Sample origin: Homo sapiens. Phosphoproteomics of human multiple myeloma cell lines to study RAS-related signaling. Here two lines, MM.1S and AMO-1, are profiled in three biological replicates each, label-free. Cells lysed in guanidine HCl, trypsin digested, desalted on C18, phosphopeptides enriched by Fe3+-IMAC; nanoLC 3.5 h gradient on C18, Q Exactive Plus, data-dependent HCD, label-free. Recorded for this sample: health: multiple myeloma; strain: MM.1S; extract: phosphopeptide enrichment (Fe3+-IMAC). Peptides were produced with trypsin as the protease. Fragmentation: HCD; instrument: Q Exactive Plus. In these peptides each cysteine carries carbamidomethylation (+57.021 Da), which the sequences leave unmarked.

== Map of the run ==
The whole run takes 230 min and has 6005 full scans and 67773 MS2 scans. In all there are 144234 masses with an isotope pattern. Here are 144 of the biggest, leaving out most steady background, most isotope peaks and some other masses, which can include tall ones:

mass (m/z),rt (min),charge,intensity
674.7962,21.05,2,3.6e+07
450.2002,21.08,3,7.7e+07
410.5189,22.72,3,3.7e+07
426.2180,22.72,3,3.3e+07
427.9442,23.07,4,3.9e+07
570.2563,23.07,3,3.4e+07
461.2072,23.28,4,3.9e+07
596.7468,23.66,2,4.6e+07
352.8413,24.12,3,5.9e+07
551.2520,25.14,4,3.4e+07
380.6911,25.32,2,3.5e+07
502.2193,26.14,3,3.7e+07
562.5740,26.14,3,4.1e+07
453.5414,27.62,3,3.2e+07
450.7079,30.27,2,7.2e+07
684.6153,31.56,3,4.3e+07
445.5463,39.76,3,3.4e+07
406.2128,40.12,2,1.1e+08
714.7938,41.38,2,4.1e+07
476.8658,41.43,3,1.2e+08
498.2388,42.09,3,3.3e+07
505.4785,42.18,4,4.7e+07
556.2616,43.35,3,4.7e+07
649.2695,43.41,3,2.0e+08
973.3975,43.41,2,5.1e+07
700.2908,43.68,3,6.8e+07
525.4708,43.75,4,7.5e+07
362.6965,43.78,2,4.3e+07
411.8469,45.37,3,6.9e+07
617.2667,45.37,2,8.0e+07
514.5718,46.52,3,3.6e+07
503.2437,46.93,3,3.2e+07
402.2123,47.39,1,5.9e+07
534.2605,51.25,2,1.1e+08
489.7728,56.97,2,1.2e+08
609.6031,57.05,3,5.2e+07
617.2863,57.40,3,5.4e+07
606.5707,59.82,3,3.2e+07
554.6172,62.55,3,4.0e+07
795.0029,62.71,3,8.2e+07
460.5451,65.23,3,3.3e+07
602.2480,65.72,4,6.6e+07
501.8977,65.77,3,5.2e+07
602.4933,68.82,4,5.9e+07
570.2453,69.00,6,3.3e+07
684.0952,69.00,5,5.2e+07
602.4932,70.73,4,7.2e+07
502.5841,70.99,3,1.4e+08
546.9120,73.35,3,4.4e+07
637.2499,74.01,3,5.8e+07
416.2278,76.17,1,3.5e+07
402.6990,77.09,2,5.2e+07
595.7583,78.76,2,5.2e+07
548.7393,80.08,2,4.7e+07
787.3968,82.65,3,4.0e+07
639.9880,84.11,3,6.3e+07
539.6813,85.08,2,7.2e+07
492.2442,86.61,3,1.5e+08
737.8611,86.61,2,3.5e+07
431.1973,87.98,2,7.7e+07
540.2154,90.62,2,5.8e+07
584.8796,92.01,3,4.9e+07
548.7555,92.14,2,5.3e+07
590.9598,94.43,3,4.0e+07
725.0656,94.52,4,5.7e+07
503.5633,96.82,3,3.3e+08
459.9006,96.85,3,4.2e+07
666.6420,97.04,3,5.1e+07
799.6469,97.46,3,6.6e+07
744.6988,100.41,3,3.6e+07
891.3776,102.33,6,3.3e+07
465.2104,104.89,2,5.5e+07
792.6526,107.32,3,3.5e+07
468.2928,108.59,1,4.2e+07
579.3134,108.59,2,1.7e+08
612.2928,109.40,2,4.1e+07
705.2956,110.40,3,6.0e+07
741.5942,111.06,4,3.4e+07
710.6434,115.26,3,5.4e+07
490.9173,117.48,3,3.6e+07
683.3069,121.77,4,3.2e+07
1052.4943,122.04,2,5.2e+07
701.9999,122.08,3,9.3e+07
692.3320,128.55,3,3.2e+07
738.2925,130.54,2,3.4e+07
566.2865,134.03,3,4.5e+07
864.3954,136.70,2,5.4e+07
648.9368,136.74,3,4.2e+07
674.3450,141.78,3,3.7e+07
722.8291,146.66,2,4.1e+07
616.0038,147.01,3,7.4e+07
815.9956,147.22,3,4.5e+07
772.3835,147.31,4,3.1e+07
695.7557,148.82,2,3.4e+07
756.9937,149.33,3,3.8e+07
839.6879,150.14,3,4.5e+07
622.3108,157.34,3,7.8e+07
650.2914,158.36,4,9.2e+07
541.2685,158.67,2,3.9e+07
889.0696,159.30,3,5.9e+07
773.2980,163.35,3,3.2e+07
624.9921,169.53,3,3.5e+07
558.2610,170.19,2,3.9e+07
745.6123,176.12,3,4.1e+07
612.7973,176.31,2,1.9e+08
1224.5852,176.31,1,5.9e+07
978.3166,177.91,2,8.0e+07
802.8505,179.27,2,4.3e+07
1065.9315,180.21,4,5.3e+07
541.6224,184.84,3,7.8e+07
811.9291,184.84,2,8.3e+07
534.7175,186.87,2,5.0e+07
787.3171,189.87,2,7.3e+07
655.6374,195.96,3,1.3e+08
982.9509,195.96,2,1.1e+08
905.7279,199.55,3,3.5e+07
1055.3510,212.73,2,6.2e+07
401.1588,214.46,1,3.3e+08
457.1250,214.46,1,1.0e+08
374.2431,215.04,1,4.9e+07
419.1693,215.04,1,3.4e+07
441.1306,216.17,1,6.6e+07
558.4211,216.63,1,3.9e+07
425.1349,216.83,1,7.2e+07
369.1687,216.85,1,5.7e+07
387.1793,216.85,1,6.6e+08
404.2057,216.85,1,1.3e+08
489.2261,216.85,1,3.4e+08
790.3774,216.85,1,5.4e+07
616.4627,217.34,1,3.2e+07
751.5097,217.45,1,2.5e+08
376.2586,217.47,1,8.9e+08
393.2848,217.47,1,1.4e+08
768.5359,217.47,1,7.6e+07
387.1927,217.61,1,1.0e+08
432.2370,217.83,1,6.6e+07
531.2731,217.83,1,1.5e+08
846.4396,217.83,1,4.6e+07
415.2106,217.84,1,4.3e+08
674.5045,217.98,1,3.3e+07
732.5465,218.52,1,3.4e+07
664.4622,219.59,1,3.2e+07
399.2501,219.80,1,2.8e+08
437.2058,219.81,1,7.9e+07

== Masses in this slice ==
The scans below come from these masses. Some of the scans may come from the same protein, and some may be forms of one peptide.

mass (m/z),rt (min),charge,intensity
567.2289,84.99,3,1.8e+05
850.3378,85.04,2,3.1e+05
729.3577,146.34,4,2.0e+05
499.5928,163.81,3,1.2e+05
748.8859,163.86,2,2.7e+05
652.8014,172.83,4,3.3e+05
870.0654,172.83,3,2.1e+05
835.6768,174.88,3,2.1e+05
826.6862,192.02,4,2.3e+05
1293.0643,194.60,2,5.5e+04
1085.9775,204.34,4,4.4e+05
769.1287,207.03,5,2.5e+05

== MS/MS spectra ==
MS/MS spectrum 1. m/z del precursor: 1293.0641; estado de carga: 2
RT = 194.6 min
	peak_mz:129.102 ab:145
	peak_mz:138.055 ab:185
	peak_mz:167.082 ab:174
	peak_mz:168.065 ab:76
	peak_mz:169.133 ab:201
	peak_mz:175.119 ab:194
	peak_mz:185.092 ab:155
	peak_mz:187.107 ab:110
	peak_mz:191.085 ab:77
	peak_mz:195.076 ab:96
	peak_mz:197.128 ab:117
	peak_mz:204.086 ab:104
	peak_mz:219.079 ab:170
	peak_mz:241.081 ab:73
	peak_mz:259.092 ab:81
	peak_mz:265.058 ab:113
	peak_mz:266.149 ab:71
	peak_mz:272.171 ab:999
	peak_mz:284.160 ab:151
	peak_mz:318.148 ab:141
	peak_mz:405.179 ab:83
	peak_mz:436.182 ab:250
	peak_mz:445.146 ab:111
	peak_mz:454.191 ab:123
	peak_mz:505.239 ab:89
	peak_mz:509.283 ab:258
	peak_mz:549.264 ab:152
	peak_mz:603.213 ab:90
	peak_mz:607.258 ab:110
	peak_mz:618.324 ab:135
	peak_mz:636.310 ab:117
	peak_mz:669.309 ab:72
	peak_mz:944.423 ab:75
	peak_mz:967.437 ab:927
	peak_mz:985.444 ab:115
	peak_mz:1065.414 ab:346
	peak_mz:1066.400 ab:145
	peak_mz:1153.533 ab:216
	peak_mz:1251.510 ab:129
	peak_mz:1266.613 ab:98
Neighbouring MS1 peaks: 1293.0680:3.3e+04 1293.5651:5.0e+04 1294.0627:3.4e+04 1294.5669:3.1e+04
Sequences that fit: {"SMVSPVPS[+79.9663]PTGTISVPNSCPAS[+79.9663]PR": "75%", "SMVSPVPSPT[+79.9663]GTISVPNSCPAS[+79.9663]PR": "10%", "something else": "15%"}
Protein: Forkhead box protein K1 (FOXK1, P85037)
Fragments explained for the leading candidate:
167.082: internal SP-H2O
169.133: internal PV-CO
175.119: y1+
185.092: internal SP
187.107: internal VS
191.085: a2+
197.128: internal PV
219.079: b2+
265.058: internal PS[+79.9663]
266.149: internal VSP-H2O
272.171: y2+
284.160: internal VSP
318.148: b3+
405.179: b4+
509.283: y5-H3PO4+
607.258: y5+
669.309: y6-H3PO4+
967.437: y9-H3PO4+
1065.414: y9+
1153.533: y11-H3PO4+
1251.510: y11+
1266.613: y12-H3PO4+

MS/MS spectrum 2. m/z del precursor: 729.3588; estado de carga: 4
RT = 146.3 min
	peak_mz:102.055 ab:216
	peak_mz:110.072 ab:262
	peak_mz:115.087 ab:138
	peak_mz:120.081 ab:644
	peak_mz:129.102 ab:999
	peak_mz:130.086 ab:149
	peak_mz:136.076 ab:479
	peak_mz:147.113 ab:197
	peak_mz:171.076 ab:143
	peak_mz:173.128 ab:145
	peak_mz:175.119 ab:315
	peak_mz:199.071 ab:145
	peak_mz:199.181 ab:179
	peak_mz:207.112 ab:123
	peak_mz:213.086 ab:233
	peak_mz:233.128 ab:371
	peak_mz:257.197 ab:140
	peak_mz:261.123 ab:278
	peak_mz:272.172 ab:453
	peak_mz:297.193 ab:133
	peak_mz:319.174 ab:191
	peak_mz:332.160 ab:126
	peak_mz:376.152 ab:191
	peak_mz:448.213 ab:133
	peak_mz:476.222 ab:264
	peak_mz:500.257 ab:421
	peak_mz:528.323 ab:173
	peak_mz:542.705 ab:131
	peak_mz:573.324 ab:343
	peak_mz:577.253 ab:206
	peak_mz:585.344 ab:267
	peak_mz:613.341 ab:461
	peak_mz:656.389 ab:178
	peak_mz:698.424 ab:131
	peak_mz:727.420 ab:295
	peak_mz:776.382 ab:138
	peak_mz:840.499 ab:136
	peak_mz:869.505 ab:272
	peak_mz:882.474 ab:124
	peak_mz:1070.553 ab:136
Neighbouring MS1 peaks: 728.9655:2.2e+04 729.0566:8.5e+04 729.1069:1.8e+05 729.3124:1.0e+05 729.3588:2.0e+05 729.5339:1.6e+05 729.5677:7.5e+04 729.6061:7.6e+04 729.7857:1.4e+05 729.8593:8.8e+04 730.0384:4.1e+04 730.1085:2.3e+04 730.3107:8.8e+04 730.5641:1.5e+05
Sequences that fit: {"KKKPDY[+79.9663]LPYAEDESVDDLAQQKPR at M+1": "40%", "KKKPDYLPY[+79.9663]AEDESVDDLAQQKPR at M+1": "25%", "KKKPDYLPYAEDES[+79.9663]VDDLAQQKPR at M+1": "25%"}
Protein: U4/U6.U5 tri-snRNP-associated protein 1 (SART1, O43290)
Fragments explained for the leading candidate:
102.055: Imm-E
129.102: b2++
136.076: Imm-Y
175.119: y1+
257.197: b2+
272.172: y2+
332.160: internal PYA
528.323: y4+
656.389: y5+
727.420: y6+
840.499: y7+
1070.553: y9+

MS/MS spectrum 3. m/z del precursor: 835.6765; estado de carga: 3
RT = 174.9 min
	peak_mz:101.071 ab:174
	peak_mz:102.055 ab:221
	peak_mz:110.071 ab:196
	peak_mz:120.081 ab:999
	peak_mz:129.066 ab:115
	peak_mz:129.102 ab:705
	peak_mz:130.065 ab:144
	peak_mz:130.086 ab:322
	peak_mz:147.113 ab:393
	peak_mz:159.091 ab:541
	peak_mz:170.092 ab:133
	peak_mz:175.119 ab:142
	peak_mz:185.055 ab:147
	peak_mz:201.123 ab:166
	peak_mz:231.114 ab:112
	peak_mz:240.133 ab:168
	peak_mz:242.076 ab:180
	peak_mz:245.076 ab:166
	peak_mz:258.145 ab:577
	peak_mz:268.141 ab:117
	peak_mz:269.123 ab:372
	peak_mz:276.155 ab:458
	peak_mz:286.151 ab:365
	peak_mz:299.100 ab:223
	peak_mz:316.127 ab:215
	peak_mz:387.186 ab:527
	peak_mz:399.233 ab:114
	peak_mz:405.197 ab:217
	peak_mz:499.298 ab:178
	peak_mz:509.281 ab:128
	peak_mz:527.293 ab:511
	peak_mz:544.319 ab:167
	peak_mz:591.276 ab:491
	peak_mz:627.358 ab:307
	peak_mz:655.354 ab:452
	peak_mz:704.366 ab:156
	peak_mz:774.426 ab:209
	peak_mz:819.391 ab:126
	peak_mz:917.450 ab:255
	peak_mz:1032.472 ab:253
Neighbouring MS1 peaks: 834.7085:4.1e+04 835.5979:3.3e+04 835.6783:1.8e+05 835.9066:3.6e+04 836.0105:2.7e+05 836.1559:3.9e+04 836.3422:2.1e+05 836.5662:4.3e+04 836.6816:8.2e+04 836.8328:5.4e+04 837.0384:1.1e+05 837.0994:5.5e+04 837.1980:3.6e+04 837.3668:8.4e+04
Sequences that fit: {"ERIQQFDDGGS[+79.9663]DEEDIWEEK": "99%"}
Protein: Serine/threonine-protein phosphatase 6 regulatory subunit 3 (PPP6R3, Q5H9R7)
Peaks accounted for:
101.071: Imm-Q
102.055: a1+
120.081: Imm-F
129.102: y1-H2O+
130.086: y1-NH3+
147.113: y1+
159.091: Imm-W
245.076: internal DE
258.145: y2-H2O+
268.141: b2-H2O+
269.123: b2-NH3+
276.155: y2+
286.151: b2+
316.127: internal WE
387.186: y3-H2O+
399.233: b3+
405.197: y3+
499.298: a4+
509.281: b4-H2O+
527.293: b4+
591.276: y4+
627.358: a5+
655.354: b5+
704.366: y5+
819.391: y6+
917.450: b7+
1032.472: b8+

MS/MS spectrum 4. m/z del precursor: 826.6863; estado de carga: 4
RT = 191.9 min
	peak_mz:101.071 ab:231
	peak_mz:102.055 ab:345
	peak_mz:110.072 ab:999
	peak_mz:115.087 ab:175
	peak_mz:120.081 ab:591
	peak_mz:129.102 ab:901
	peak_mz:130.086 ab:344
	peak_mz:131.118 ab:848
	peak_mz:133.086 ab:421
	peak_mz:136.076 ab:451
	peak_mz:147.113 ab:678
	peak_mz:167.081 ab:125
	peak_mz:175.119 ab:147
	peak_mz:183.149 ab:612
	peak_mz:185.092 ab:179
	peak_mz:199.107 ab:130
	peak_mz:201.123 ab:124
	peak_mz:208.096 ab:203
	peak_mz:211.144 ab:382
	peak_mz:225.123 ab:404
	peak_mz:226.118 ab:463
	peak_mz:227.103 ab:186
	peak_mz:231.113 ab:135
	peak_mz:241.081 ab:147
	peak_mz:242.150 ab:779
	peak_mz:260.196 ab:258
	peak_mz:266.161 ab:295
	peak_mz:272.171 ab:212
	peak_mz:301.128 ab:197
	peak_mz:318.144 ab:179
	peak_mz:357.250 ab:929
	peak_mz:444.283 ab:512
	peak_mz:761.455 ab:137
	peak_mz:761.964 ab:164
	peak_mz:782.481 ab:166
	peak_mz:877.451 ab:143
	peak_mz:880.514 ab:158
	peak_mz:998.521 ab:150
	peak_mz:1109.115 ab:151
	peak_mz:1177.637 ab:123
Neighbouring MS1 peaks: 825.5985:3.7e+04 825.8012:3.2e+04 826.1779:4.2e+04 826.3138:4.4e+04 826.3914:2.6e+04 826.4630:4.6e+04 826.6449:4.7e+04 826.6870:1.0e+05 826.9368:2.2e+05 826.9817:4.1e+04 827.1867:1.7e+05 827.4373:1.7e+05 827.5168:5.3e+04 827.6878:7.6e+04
Sequences that fit: {"IQFTSLYHKEEAPAS[+79.9663]PLRPLYPQISPLK": "55%", "IQFTS[+79.9663]LYHKEEAPASPLRPLYPQISPLK": "20%", "IQFT[+79.9663]SLYHKEEAPASPLRPLYPQISPLK": "10%", "IQFTSLY[+79.9663]HKEEAPASPLRPLYPQISPLK": "5%"}
Protein: Forkhead box protein K1 (FOXK1, P85037)
Fragments explained for the leading candidate:
101.071: Imm-Q
102.055: Imm-E
110.072: Imm-H
120.081: Imm-F
129.102: y1-H2O+
130.086: y1-NH3+
136.076: Imm-Y
147.113: y1+
167.081: internal SP-H2O
183.149: internal PL-CO
185.092: internal SP
201.123: internal SL
211.144: internal PL
225.123: b2-NH3+
226.118: internal PQ
242.150: b2+
260.196: y2+
266.161: internal HK
301.128: internal YH
357.250: y3+
444.283: y4+
761.455: y13++
761.964: y13++ isotope
782.481: y7+

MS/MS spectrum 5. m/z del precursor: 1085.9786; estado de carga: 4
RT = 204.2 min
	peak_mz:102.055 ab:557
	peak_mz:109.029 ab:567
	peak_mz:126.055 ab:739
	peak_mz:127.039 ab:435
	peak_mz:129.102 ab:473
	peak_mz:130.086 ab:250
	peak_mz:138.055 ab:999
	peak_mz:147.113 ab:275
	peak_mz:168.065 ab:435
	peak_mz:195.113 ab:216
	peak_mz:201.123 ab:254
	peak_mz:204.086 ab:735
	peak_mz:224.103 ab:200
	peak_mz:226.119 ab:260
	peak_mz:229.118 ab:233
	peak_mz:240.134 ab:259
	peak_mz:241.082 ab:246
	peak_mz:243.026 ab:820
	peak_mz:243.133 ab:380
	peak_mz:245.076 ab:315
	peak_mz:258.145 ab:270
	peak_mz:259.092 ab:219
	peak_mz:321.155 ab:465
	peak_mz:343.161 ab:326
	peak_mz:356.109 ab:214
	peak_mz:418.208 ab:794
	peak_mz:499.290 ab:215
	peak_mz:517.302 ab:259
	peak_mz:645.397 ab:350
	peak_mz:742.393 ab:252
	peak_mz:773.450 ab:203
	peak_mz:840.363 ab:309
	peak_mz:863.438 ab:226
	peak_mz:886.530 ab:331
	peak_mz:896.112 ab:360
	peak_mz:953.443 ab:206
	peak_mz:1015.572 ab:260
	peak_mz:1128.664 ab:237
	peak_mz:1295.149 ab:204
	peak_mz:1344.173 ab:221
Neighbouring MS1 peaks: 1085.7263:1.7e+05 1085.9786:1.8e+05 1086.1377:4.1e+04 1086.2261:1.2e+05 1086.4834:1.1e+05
Sequences that fit: {"VENMDIS[+79.9663]DEEEGGAPPPGS[+79.9663]PQVLEEDEAELELQKQLEK at M+2": "85%", "VENMDIS[+79.9663]DEEEGGAPPPGS[+79.9663]PQ[+0.9840]VLEEDEAELELQKQLEK at M+1": "5%"}
Protein: U4/U6.U5 tri-snRNP-associated protein 1 (SART1, O43290)
Fragments explained for the leading candidate:
102.055: Imm-E
129.102: y1-H2O+
130.086: y1-NH3+
147.113: y1+
201.123: a2+
226.119: internal GAP
229.118: b2+
258.145: y2-H2O+
343.161: b3+
499.290: y4-H2O+
517.302: y4+
645.397: y5+
773.450: y6+
886.530: y7+
896.112: y23+++
1015.572: y8+
1128.664: y9+

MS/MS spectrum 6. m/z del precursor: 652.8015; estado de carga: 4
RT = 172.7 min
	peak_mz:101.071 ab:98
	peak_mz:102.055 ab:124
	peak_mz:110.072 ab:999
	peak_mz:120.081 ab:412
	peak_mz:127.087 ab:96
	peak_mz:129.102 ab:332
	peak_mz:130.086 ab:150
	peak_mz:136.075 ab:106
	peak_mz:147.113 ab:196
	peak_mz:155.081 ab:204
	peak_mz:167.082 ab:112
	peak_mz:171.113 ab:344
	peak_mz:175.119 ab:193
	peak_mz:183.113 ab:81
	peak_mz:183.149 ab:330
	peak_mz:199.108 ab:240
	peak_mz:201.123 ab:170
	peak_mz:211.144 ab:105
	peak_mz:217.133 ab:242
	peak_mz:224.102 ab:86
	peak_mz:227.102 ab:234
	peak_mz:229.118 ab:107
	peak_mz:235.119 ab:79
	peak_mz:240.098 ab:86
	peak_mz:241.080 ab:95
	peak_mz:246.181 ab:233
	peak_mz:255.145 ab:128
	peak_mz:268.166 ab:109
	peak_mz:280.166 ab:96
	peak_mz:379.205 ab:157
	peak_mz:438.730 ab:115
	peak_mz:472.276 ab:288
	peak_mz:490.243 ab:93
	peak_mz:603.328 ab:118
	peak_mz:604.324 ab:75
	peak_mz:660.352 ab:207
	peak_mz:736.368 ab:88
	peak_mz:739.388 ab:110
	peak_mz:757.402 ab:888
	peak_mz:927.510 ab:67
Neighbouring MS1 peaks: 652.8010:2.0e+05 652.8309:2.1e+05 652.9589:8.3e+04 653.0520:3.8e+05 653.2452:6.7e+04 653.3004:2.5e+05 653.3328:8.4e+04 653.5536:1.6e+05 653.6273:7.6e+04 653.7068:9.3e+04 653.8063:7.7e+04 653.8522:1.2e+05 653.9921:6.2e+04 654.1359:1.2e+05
Sequences that fit: {"TPFGPLS[+79.9663]SRSAPAS[+79.9663]PTHPGLMSPR": "20%", "TPFGPLSSRS[+79.9663]APAS[+79.9663]PTHPGLMSPR": "20%", "TPFGPLSS[+79.9663]RSAPAS[+79.9663]PTHPGLMSPR": "15%", "TPFGPLSSRSAPAS[+79.9663]PT[+79.9663]HPGLMSPR": "10%", "something else": "35%"}
Protein: Forkhead box protein K1 (FOXK1, P85037), if the peptide is right
Fragments explained for the leading candidate:
110.072: Imm-H
120.081: Imm-F
127.087: internal GP-CO
155.081: internal GP
171.113: a2+
175.119: y1+
183.149: internal PL-CO
199.108: b2+
211.144: internal PL
235.119: internal HP
255.145: y2-NH3+
268.166: internal GPL
379.205: y7++
438.730: y8-H2O++
490.243: y4+
603.328: y5+
660.352: y6+
739.388: y7-H2O+
757.402: y7+

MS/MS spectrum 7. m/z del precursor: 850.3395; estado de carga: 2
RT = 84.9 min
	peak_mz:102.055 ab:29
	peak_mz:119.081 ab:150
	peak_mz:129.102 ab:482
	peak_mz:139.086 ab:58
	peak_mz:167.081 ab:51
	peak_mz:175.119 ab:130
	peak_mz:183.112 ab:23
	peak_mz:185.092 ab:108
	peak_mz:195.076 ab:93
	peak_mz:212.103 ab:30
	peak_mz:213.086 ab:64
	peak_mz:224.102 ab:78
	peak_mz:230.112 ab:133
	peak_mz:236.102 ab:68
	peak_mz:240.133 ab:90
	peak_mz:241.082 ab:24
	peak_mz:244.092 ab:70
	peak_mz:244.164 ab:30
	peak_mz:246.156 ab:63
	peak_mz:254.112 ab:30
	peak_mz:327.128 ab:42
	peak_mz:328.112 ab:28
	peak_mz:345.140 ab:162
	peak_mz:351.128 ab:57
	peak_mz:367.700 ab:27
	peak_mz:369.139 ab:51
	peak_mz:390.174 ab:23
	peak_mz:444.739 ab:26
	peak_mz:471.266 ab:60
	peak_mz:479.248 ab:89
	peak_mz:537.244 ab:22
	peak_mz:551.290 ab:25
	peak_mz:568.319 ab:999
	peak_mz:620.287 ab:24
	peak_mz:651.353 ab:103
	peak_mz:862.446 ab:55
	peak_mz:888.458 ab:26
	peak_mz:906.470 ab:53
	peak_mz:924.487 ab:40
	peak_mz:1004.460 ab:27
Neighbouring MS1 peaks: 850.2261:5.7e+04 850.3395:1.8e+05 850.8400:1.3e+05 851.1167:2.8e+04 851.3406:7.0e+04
Sequences that fit: {"TQDPSS[+79.9663]PGTT[+79.9663]PPQAR": "90%"}
Protein: Chromatin assembly factor 1 subunit B (CHAF1B, Q13112)
Peaks accounted for:
167.081: internal PS-H2O
175.119: y1+
185.092: internal PS
212.103: b2-H2O+
213.086: b2-NH3+
230.112: b2+
244.092: internal QD
246.156: y2+
327.128: b3-H2O+
328.112: b3-NH3+
345.140: b3+
471.266: y4+
537.244: y10-H3PO4++
551.290: y5-NH3+
568.319: y5+
651.353: y6-H3PO4+
906.470: y9-H3PO4+
1004.460: y9+

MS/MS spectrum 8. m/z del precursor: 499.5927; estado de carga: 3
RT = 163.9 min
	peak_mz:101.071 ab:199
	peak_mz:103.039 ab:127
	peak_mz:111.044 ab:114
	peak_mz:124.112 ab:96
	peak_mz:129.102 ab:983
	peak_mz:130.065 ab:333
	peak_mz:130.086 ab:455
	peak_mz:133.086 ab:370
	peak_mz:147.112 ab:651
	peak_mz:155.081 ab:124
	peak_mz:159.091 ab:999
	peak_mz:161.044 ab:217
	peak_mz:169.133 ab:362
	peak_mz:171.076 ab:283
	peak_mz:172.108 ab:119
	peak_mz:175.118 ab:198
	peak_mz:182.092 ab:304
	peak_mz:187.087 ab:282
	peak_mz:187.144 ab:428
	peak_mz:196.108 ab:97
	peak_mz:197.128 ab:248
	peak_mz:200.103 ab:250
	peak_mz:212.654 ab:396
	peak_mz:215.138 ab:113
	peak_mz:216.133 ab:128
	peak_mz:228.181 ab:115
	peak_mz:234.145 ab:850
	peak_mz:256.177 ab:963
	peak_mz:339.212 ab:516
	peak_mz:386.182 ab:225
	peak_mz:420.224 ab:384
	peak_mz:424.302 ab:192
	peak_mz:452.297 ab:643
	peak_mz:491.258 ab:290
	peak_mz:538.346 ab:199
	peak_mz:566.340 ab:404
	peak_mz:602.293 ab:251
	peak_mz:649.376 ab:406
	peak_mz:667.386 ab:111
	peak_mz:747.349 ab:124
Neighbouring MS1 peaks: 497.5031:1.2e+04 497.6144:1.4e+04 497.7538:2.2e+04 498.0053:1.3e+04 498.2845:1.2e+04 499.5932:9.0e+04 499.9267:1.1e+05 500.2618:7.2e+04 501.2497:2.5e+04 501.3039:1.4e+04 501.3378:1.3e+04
Sequences that fit: {"RVT[+79.9663]LNTLQAWSK": "99%"}
Protein: Chromatin assembly factor 1 subunit B (CHAF1B, Q13112)
Peaks accounted for:
101.071: Imm-Q
129.102: y1-H2O+
130.086: y1-NH3+
147.112: y1+
159.091: Imm-W
172.108: internal QA-CO
187.144: internal TL-CO
197.128: internal TL-H2O
200.103: internal QA
215.138: internal TL
216.133: y2-H2O+
228.181: a2+
234.145: y2+
256.177: b2+
339.212: b3-H3PO4+
386.182: internal QAW
420.224: y3+
452.297: b4-H3PO4+
491.258: y4+
566.340: b5-H3PO4+
602.293: y5-NH3+
667.386: b6-H3PO4+
747.349: b6-H2O+

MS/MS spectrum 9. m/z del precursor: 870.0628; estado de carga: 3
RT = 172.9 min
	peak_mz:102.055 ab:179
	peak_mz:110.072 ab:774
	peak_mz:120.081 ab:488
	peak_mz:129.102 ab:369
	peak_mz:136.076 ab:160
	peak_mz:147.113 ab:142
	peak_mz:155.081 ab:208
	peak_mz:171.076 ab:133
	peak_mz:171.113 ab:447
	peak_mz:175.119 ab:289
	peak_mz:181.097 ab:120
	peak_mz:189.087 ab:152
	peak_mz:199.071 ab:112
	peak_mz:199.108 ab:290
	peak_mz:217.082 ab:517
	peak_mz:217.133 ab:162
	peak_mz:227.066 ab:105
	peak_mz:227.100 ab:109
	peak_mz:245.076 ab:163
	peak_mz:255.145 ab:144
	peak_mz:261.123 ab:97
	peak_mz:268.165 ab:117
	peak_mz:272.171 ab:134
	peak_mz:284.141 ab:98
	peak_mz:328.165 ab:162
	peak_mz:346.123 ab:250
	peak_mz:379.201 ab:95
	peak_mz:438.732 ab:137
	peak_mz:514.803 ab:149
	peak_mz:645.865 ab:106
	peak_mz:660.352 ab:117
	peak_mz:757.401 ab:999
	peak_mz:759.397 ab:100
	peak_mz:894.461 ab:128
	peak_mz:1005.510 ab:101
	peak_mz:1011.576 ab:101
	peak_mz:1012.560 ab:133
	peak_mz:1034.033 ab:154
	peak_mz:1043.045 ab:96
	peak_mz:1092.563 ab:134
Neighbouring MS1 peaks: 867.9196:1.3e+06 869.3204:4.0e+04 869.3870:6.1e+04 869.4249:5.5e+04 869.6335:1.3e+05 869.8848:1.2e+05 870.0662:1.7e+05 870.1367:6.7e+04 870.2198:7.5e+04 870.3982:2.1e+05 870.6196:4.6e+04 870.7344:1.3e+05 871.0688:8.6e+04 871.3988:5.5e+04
Sequences that fit: {"T[+79.9663]PFGPLSSRSAPAS[+79.9663]PTHPGLMSPR": "25%", "TPFGPLSSRS[+79.9663]APAS[+79.9663]PTHPGLMSPR": "15%", "T[+79.9663]PFGPLSSRS[+79.9663]APASPTHPGLMSPR": "10%", "TPFGPLS[+79.9663]SRSAPAS[+79.9663]PTHPGLMSPR": "10%", "something else": "40%"}
Protein: Forkhead box protein K1 (FOXK1, P85037), if the peptide is right
Fragments explained for the leading candidate:
110.072: Imm-H
120.081: Imm-F
155.081: internal GP
171.113: internal GL
175.119: y1+
181.097: b2-H3PO4+
199.108: internal PT
255.145: y2-NH3+
268.165: internal GPL
272.171: y2+
328.165: b3-H3PO4+
379.201: y7++
438.732: y8-H2O++
660.352: y6+
757.401: y7+
894.461: y8+
1043.045: y21-H3PO4++
1092.563: y10+

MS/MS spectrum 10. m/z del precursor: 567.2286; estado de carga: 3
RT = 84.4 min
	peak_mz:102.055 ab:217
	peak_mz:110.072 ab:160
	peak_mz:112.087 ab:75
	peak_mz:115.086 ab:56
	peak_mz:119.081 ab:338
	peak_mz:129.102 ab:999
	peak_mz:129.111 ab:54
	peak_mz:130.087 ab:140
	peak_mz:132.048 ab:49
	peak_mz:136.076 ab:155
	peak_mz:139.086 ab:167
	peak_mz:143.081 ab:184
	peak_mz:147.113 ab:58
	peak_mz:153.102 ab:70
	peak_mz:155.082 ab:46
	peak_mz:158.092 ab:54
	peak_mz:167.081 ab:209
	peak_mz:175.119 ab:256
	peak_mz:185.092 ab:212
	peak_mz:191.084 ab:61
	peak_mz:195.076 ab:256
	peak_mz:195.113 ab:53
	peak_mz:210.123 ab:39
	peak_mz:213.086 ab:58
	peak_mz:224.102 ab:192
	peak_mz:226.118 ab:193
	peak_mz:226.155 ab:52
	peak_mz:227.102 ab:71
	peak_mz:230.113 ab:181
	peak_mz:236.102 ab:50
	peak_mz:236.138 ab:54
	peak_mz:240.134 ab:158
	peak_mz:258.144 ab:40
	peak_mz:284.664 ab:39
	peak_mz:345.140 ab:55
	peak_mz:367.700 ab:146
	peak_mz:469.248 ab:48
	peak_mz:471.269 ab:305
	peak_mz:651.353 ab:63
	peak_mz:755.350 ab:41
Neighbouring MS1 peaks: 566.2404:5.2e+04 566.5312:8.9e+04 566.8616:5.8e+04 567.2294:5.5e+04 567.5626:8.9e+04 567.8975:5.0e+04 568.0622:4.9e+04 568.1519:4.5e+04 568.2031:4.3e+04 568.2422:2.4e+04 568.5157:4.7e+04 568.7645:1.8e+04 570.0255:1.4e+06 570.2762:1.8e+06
The same neutral mass as scan 7, in a different charge state. Shared peaks include scan 7's b2+, b3+, y1+ and y4+.
Sequences that fit: {"TQDPSS[+79.9663]PGTT[+79.9663]PPQAR": "60%", "TQDPS[+79.9663]SPGTT[+79.9663]PPQAR": "15%", "TQDPSSPGT[+79.9663]T[+79.9663]PPQAR": "10%", "something else": "15%"}
Protein: Chromatin assembly factor 1 subunit B (CHAF1B, Q13112), if the peptide is right
Fragments explained for the leading candidate:
112.087: Imm-R-NH3
158.092: y1-NH3+
175.119: y1+
213.086: b2-NH3+
230.113: b2+
236.138: y4++
284.664: y5++
345.140: b3+
471.269: y4+
651.353: y6-H3PO4+

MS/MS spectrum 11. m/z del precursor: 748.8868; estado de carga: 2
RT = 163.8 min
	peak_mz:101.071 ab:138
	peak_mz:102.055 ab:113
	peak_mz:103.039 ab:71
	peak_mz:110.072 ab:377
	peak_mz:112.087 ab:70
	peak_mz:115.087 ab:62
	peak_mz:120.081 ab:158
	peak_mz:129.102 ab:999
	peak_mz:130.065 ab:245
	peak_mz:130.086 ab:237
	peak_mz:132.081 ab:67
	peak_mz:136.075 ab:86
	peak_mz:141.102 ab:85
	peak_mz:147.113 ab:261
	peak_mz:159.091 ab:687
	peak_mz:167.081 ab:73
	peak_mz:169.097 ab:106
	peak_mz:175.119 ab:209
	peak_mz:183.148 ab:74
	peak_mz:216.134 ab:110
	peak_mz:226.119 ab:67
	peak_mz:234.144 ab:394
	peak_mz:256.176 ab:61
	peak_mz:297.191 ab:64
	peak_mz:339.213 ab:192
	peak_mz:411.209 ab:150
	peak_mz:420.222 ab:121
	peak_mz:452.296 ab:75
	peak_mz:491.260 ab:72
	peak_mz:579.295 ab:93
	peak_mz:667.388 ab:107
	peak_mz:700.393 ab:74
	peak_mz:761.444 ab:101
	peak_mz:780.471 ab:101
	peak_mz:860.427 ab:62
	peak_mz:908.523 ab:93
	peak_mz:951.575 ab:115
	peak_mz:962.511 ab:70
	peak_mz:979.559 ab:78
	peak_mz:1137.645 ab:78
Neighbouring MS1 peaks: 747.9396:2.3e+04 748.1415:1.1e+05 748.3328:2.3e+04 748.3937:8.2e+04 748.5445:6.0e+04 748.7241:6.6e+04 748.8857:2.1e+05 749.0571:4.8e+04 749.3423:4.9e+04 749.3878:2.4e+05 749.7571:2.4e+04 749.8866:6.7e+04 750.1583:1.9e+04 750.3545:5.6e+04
Same neutral mass as scan 8, in a different charge state and at about the same time. The peaks in common include that scan's b2+, y1+, y2+, y3+ and y4+.
Sequences that fit: {"RVT[+79.9663]LNTLQAWSK": "90%", "RVTLNT[+79.9663]LQAWSK": "5%"}
Protein: Chromatin assembly factor 1 subunit B (CHAF1B, Q13112)
Fragments explained for the leading candidate:
101.071: Imm-Q
112.087: Imm-R-NH3
129.102: y1-H2O+
130.086: y1-NH3+
147.113: y1+
159.091: Imm-W
216.134: y2-H2O+
234.144: y2+
256.176: b2+
339.213: b3-H3PO4+
420.222: y3+
452.296: b4-H3PO4+
491.260: y4+
667.388: b6-H3PO4+
780.471: b7-H3PO4+
908.523: b8-H3PO4+
979.559: b9-H3PO4+

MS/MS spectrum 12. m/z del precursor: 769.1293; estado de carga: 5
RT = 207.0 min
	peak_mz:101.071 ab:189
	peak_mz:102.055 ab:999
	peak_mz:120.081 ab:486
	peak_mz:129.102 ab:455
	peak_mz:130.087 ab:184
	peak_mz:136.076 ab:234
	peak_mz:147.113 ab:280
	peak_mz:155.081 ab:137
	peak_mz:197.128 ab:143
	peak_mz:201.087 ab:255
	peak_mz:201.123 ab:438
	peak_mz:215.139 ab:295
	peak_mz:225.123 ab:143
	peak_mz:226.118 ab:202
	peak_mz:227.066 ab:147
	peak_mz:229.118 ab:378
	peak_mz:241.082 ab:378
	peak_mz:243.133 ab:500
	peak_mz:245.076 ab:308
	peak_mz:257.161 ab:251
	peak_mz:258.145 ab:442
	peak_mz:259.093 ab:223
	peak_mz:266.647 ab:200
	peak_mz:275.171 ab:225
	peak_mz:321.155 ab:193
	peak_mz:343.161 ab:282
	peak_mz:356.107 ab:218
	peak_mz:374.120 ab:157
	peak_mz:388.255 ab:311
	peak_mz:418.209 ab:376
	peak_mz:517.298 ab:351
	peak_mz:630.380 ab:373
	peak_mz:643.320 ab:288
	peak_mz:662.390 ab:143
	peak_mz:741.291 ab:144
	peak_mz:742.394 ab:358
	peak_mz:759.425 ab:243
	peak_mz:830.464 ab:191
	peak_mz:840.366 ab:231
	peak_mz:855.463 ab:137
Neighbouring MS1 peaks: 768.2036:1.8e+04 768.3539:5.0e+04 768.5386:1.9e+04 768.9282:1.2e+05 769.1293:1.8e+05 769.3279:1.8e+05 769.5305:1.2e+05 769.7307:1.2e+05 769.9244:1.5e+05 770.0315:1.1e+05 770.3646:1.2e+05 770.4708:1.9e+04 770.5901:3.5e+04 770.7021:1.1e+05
Sequences that fit: {"VENMDIS[+79.9663]DEEEGGAPPPGS[+79.9663]PQVLEEDEAELELQK at M+1": "90%"}
Protein: U4/U6.U5 tri-snRNP-associated protein 1 (SART1, O43290)
Peaks accounted for:
101.071: Imm-Q
102.055: Imm-E
129.102: y1-H2O+
130.087: y1-NH3+
147.113: y1+
201.123: a2+
226.118: internal GAP
229.118: b2+
257.161: y2-H2O+
258.145: y2-NH3+
275.171: y2+
343.161: b3+
356.107: internal DEE-H2O
374.120: internal DEE
388.255: y3+
517.298: y4+
630.380: y5+
742.394: y6-NH3+
759.425: y6+
830.464: y7+

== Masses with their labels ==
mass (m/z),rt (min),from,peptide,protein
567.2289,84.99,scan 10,TQDPSS[+79.9663]PGTT[+79.9663]PPQAR (uncertain),"CHAF1B, if the peptide is right"
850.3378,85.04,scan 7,TQDPSS[+79.9663]PGTT[+79.9663]PPQAR,CHAF1B
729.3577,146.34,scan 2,KKKPDY[+79.9663]LPYAEDESVDDLAQQKPR at M+1 (site uncertain),SART1
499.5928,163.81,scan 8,RVT[+79.9663]LNTLQAWSK,CHAF1B
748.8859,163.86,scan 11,RVT[+79.9663]LNTLQAWSK (site uncertain),CHAF1B
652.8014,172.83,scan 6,TPFGPLS[+79.9663]SRSAPAS[+79.9663]PTHPGLMSPR (only a guess),"FOXK1, if the peptide is right"
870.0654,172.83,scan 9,T[+79.9663]PFGPLSSRSAPAS[+79.9663]PTHPGLMSPR (only a guess),"FOXK1, if the peptide is right"
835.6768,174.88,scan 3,ERIQQFDDGGS[+79.9663]DEEDIWEEK,PPP6R3
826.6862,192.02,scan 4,IQFTSLYHKEEAPAS[+79.9663]PLRPLYPQISPLK (site uncertain),FOXK1
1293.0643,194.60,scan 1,SMVSPVPS[+79.9663]PTGTISVPNSCPAS[+79.9663]PR (site uncertain),FOXK1
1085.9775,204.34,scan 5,VENMDIS[+79.9663]DEEEGGAPPPGS[+79.9663]PQVLEEDEAELELQKQLEK at M+2,SART1
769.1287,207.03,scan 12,VENMDIS[+79.9663]DEEEGGAPPPGS[+79.9663]PQVLEEDEAELELQK at M+1,SART1

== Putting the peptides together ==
- Scans 1 and 4: 2 peptides of Forkhead box protein K1 (FOXK1, P85037). These scans cover residues 199-226 and 236-259 of its 733 residues. Scans 6 and 9 may belong here too.
- Scans 2, 5 and 12: 3 peptides of U4/U6.U5 tri-snRNP-associated protein 1 (SART1, O43290). These scans cover residues 308-331 and 468-505 of its 800 residues.
- Scans 7, 8 and 11: 2 peptides of Chromatin assembly factor 1 subunit B (CHAF1B, Q13112). These scans cover residues 424-438 and 483-494 of its 559 residues. Scan 10 may belong here too.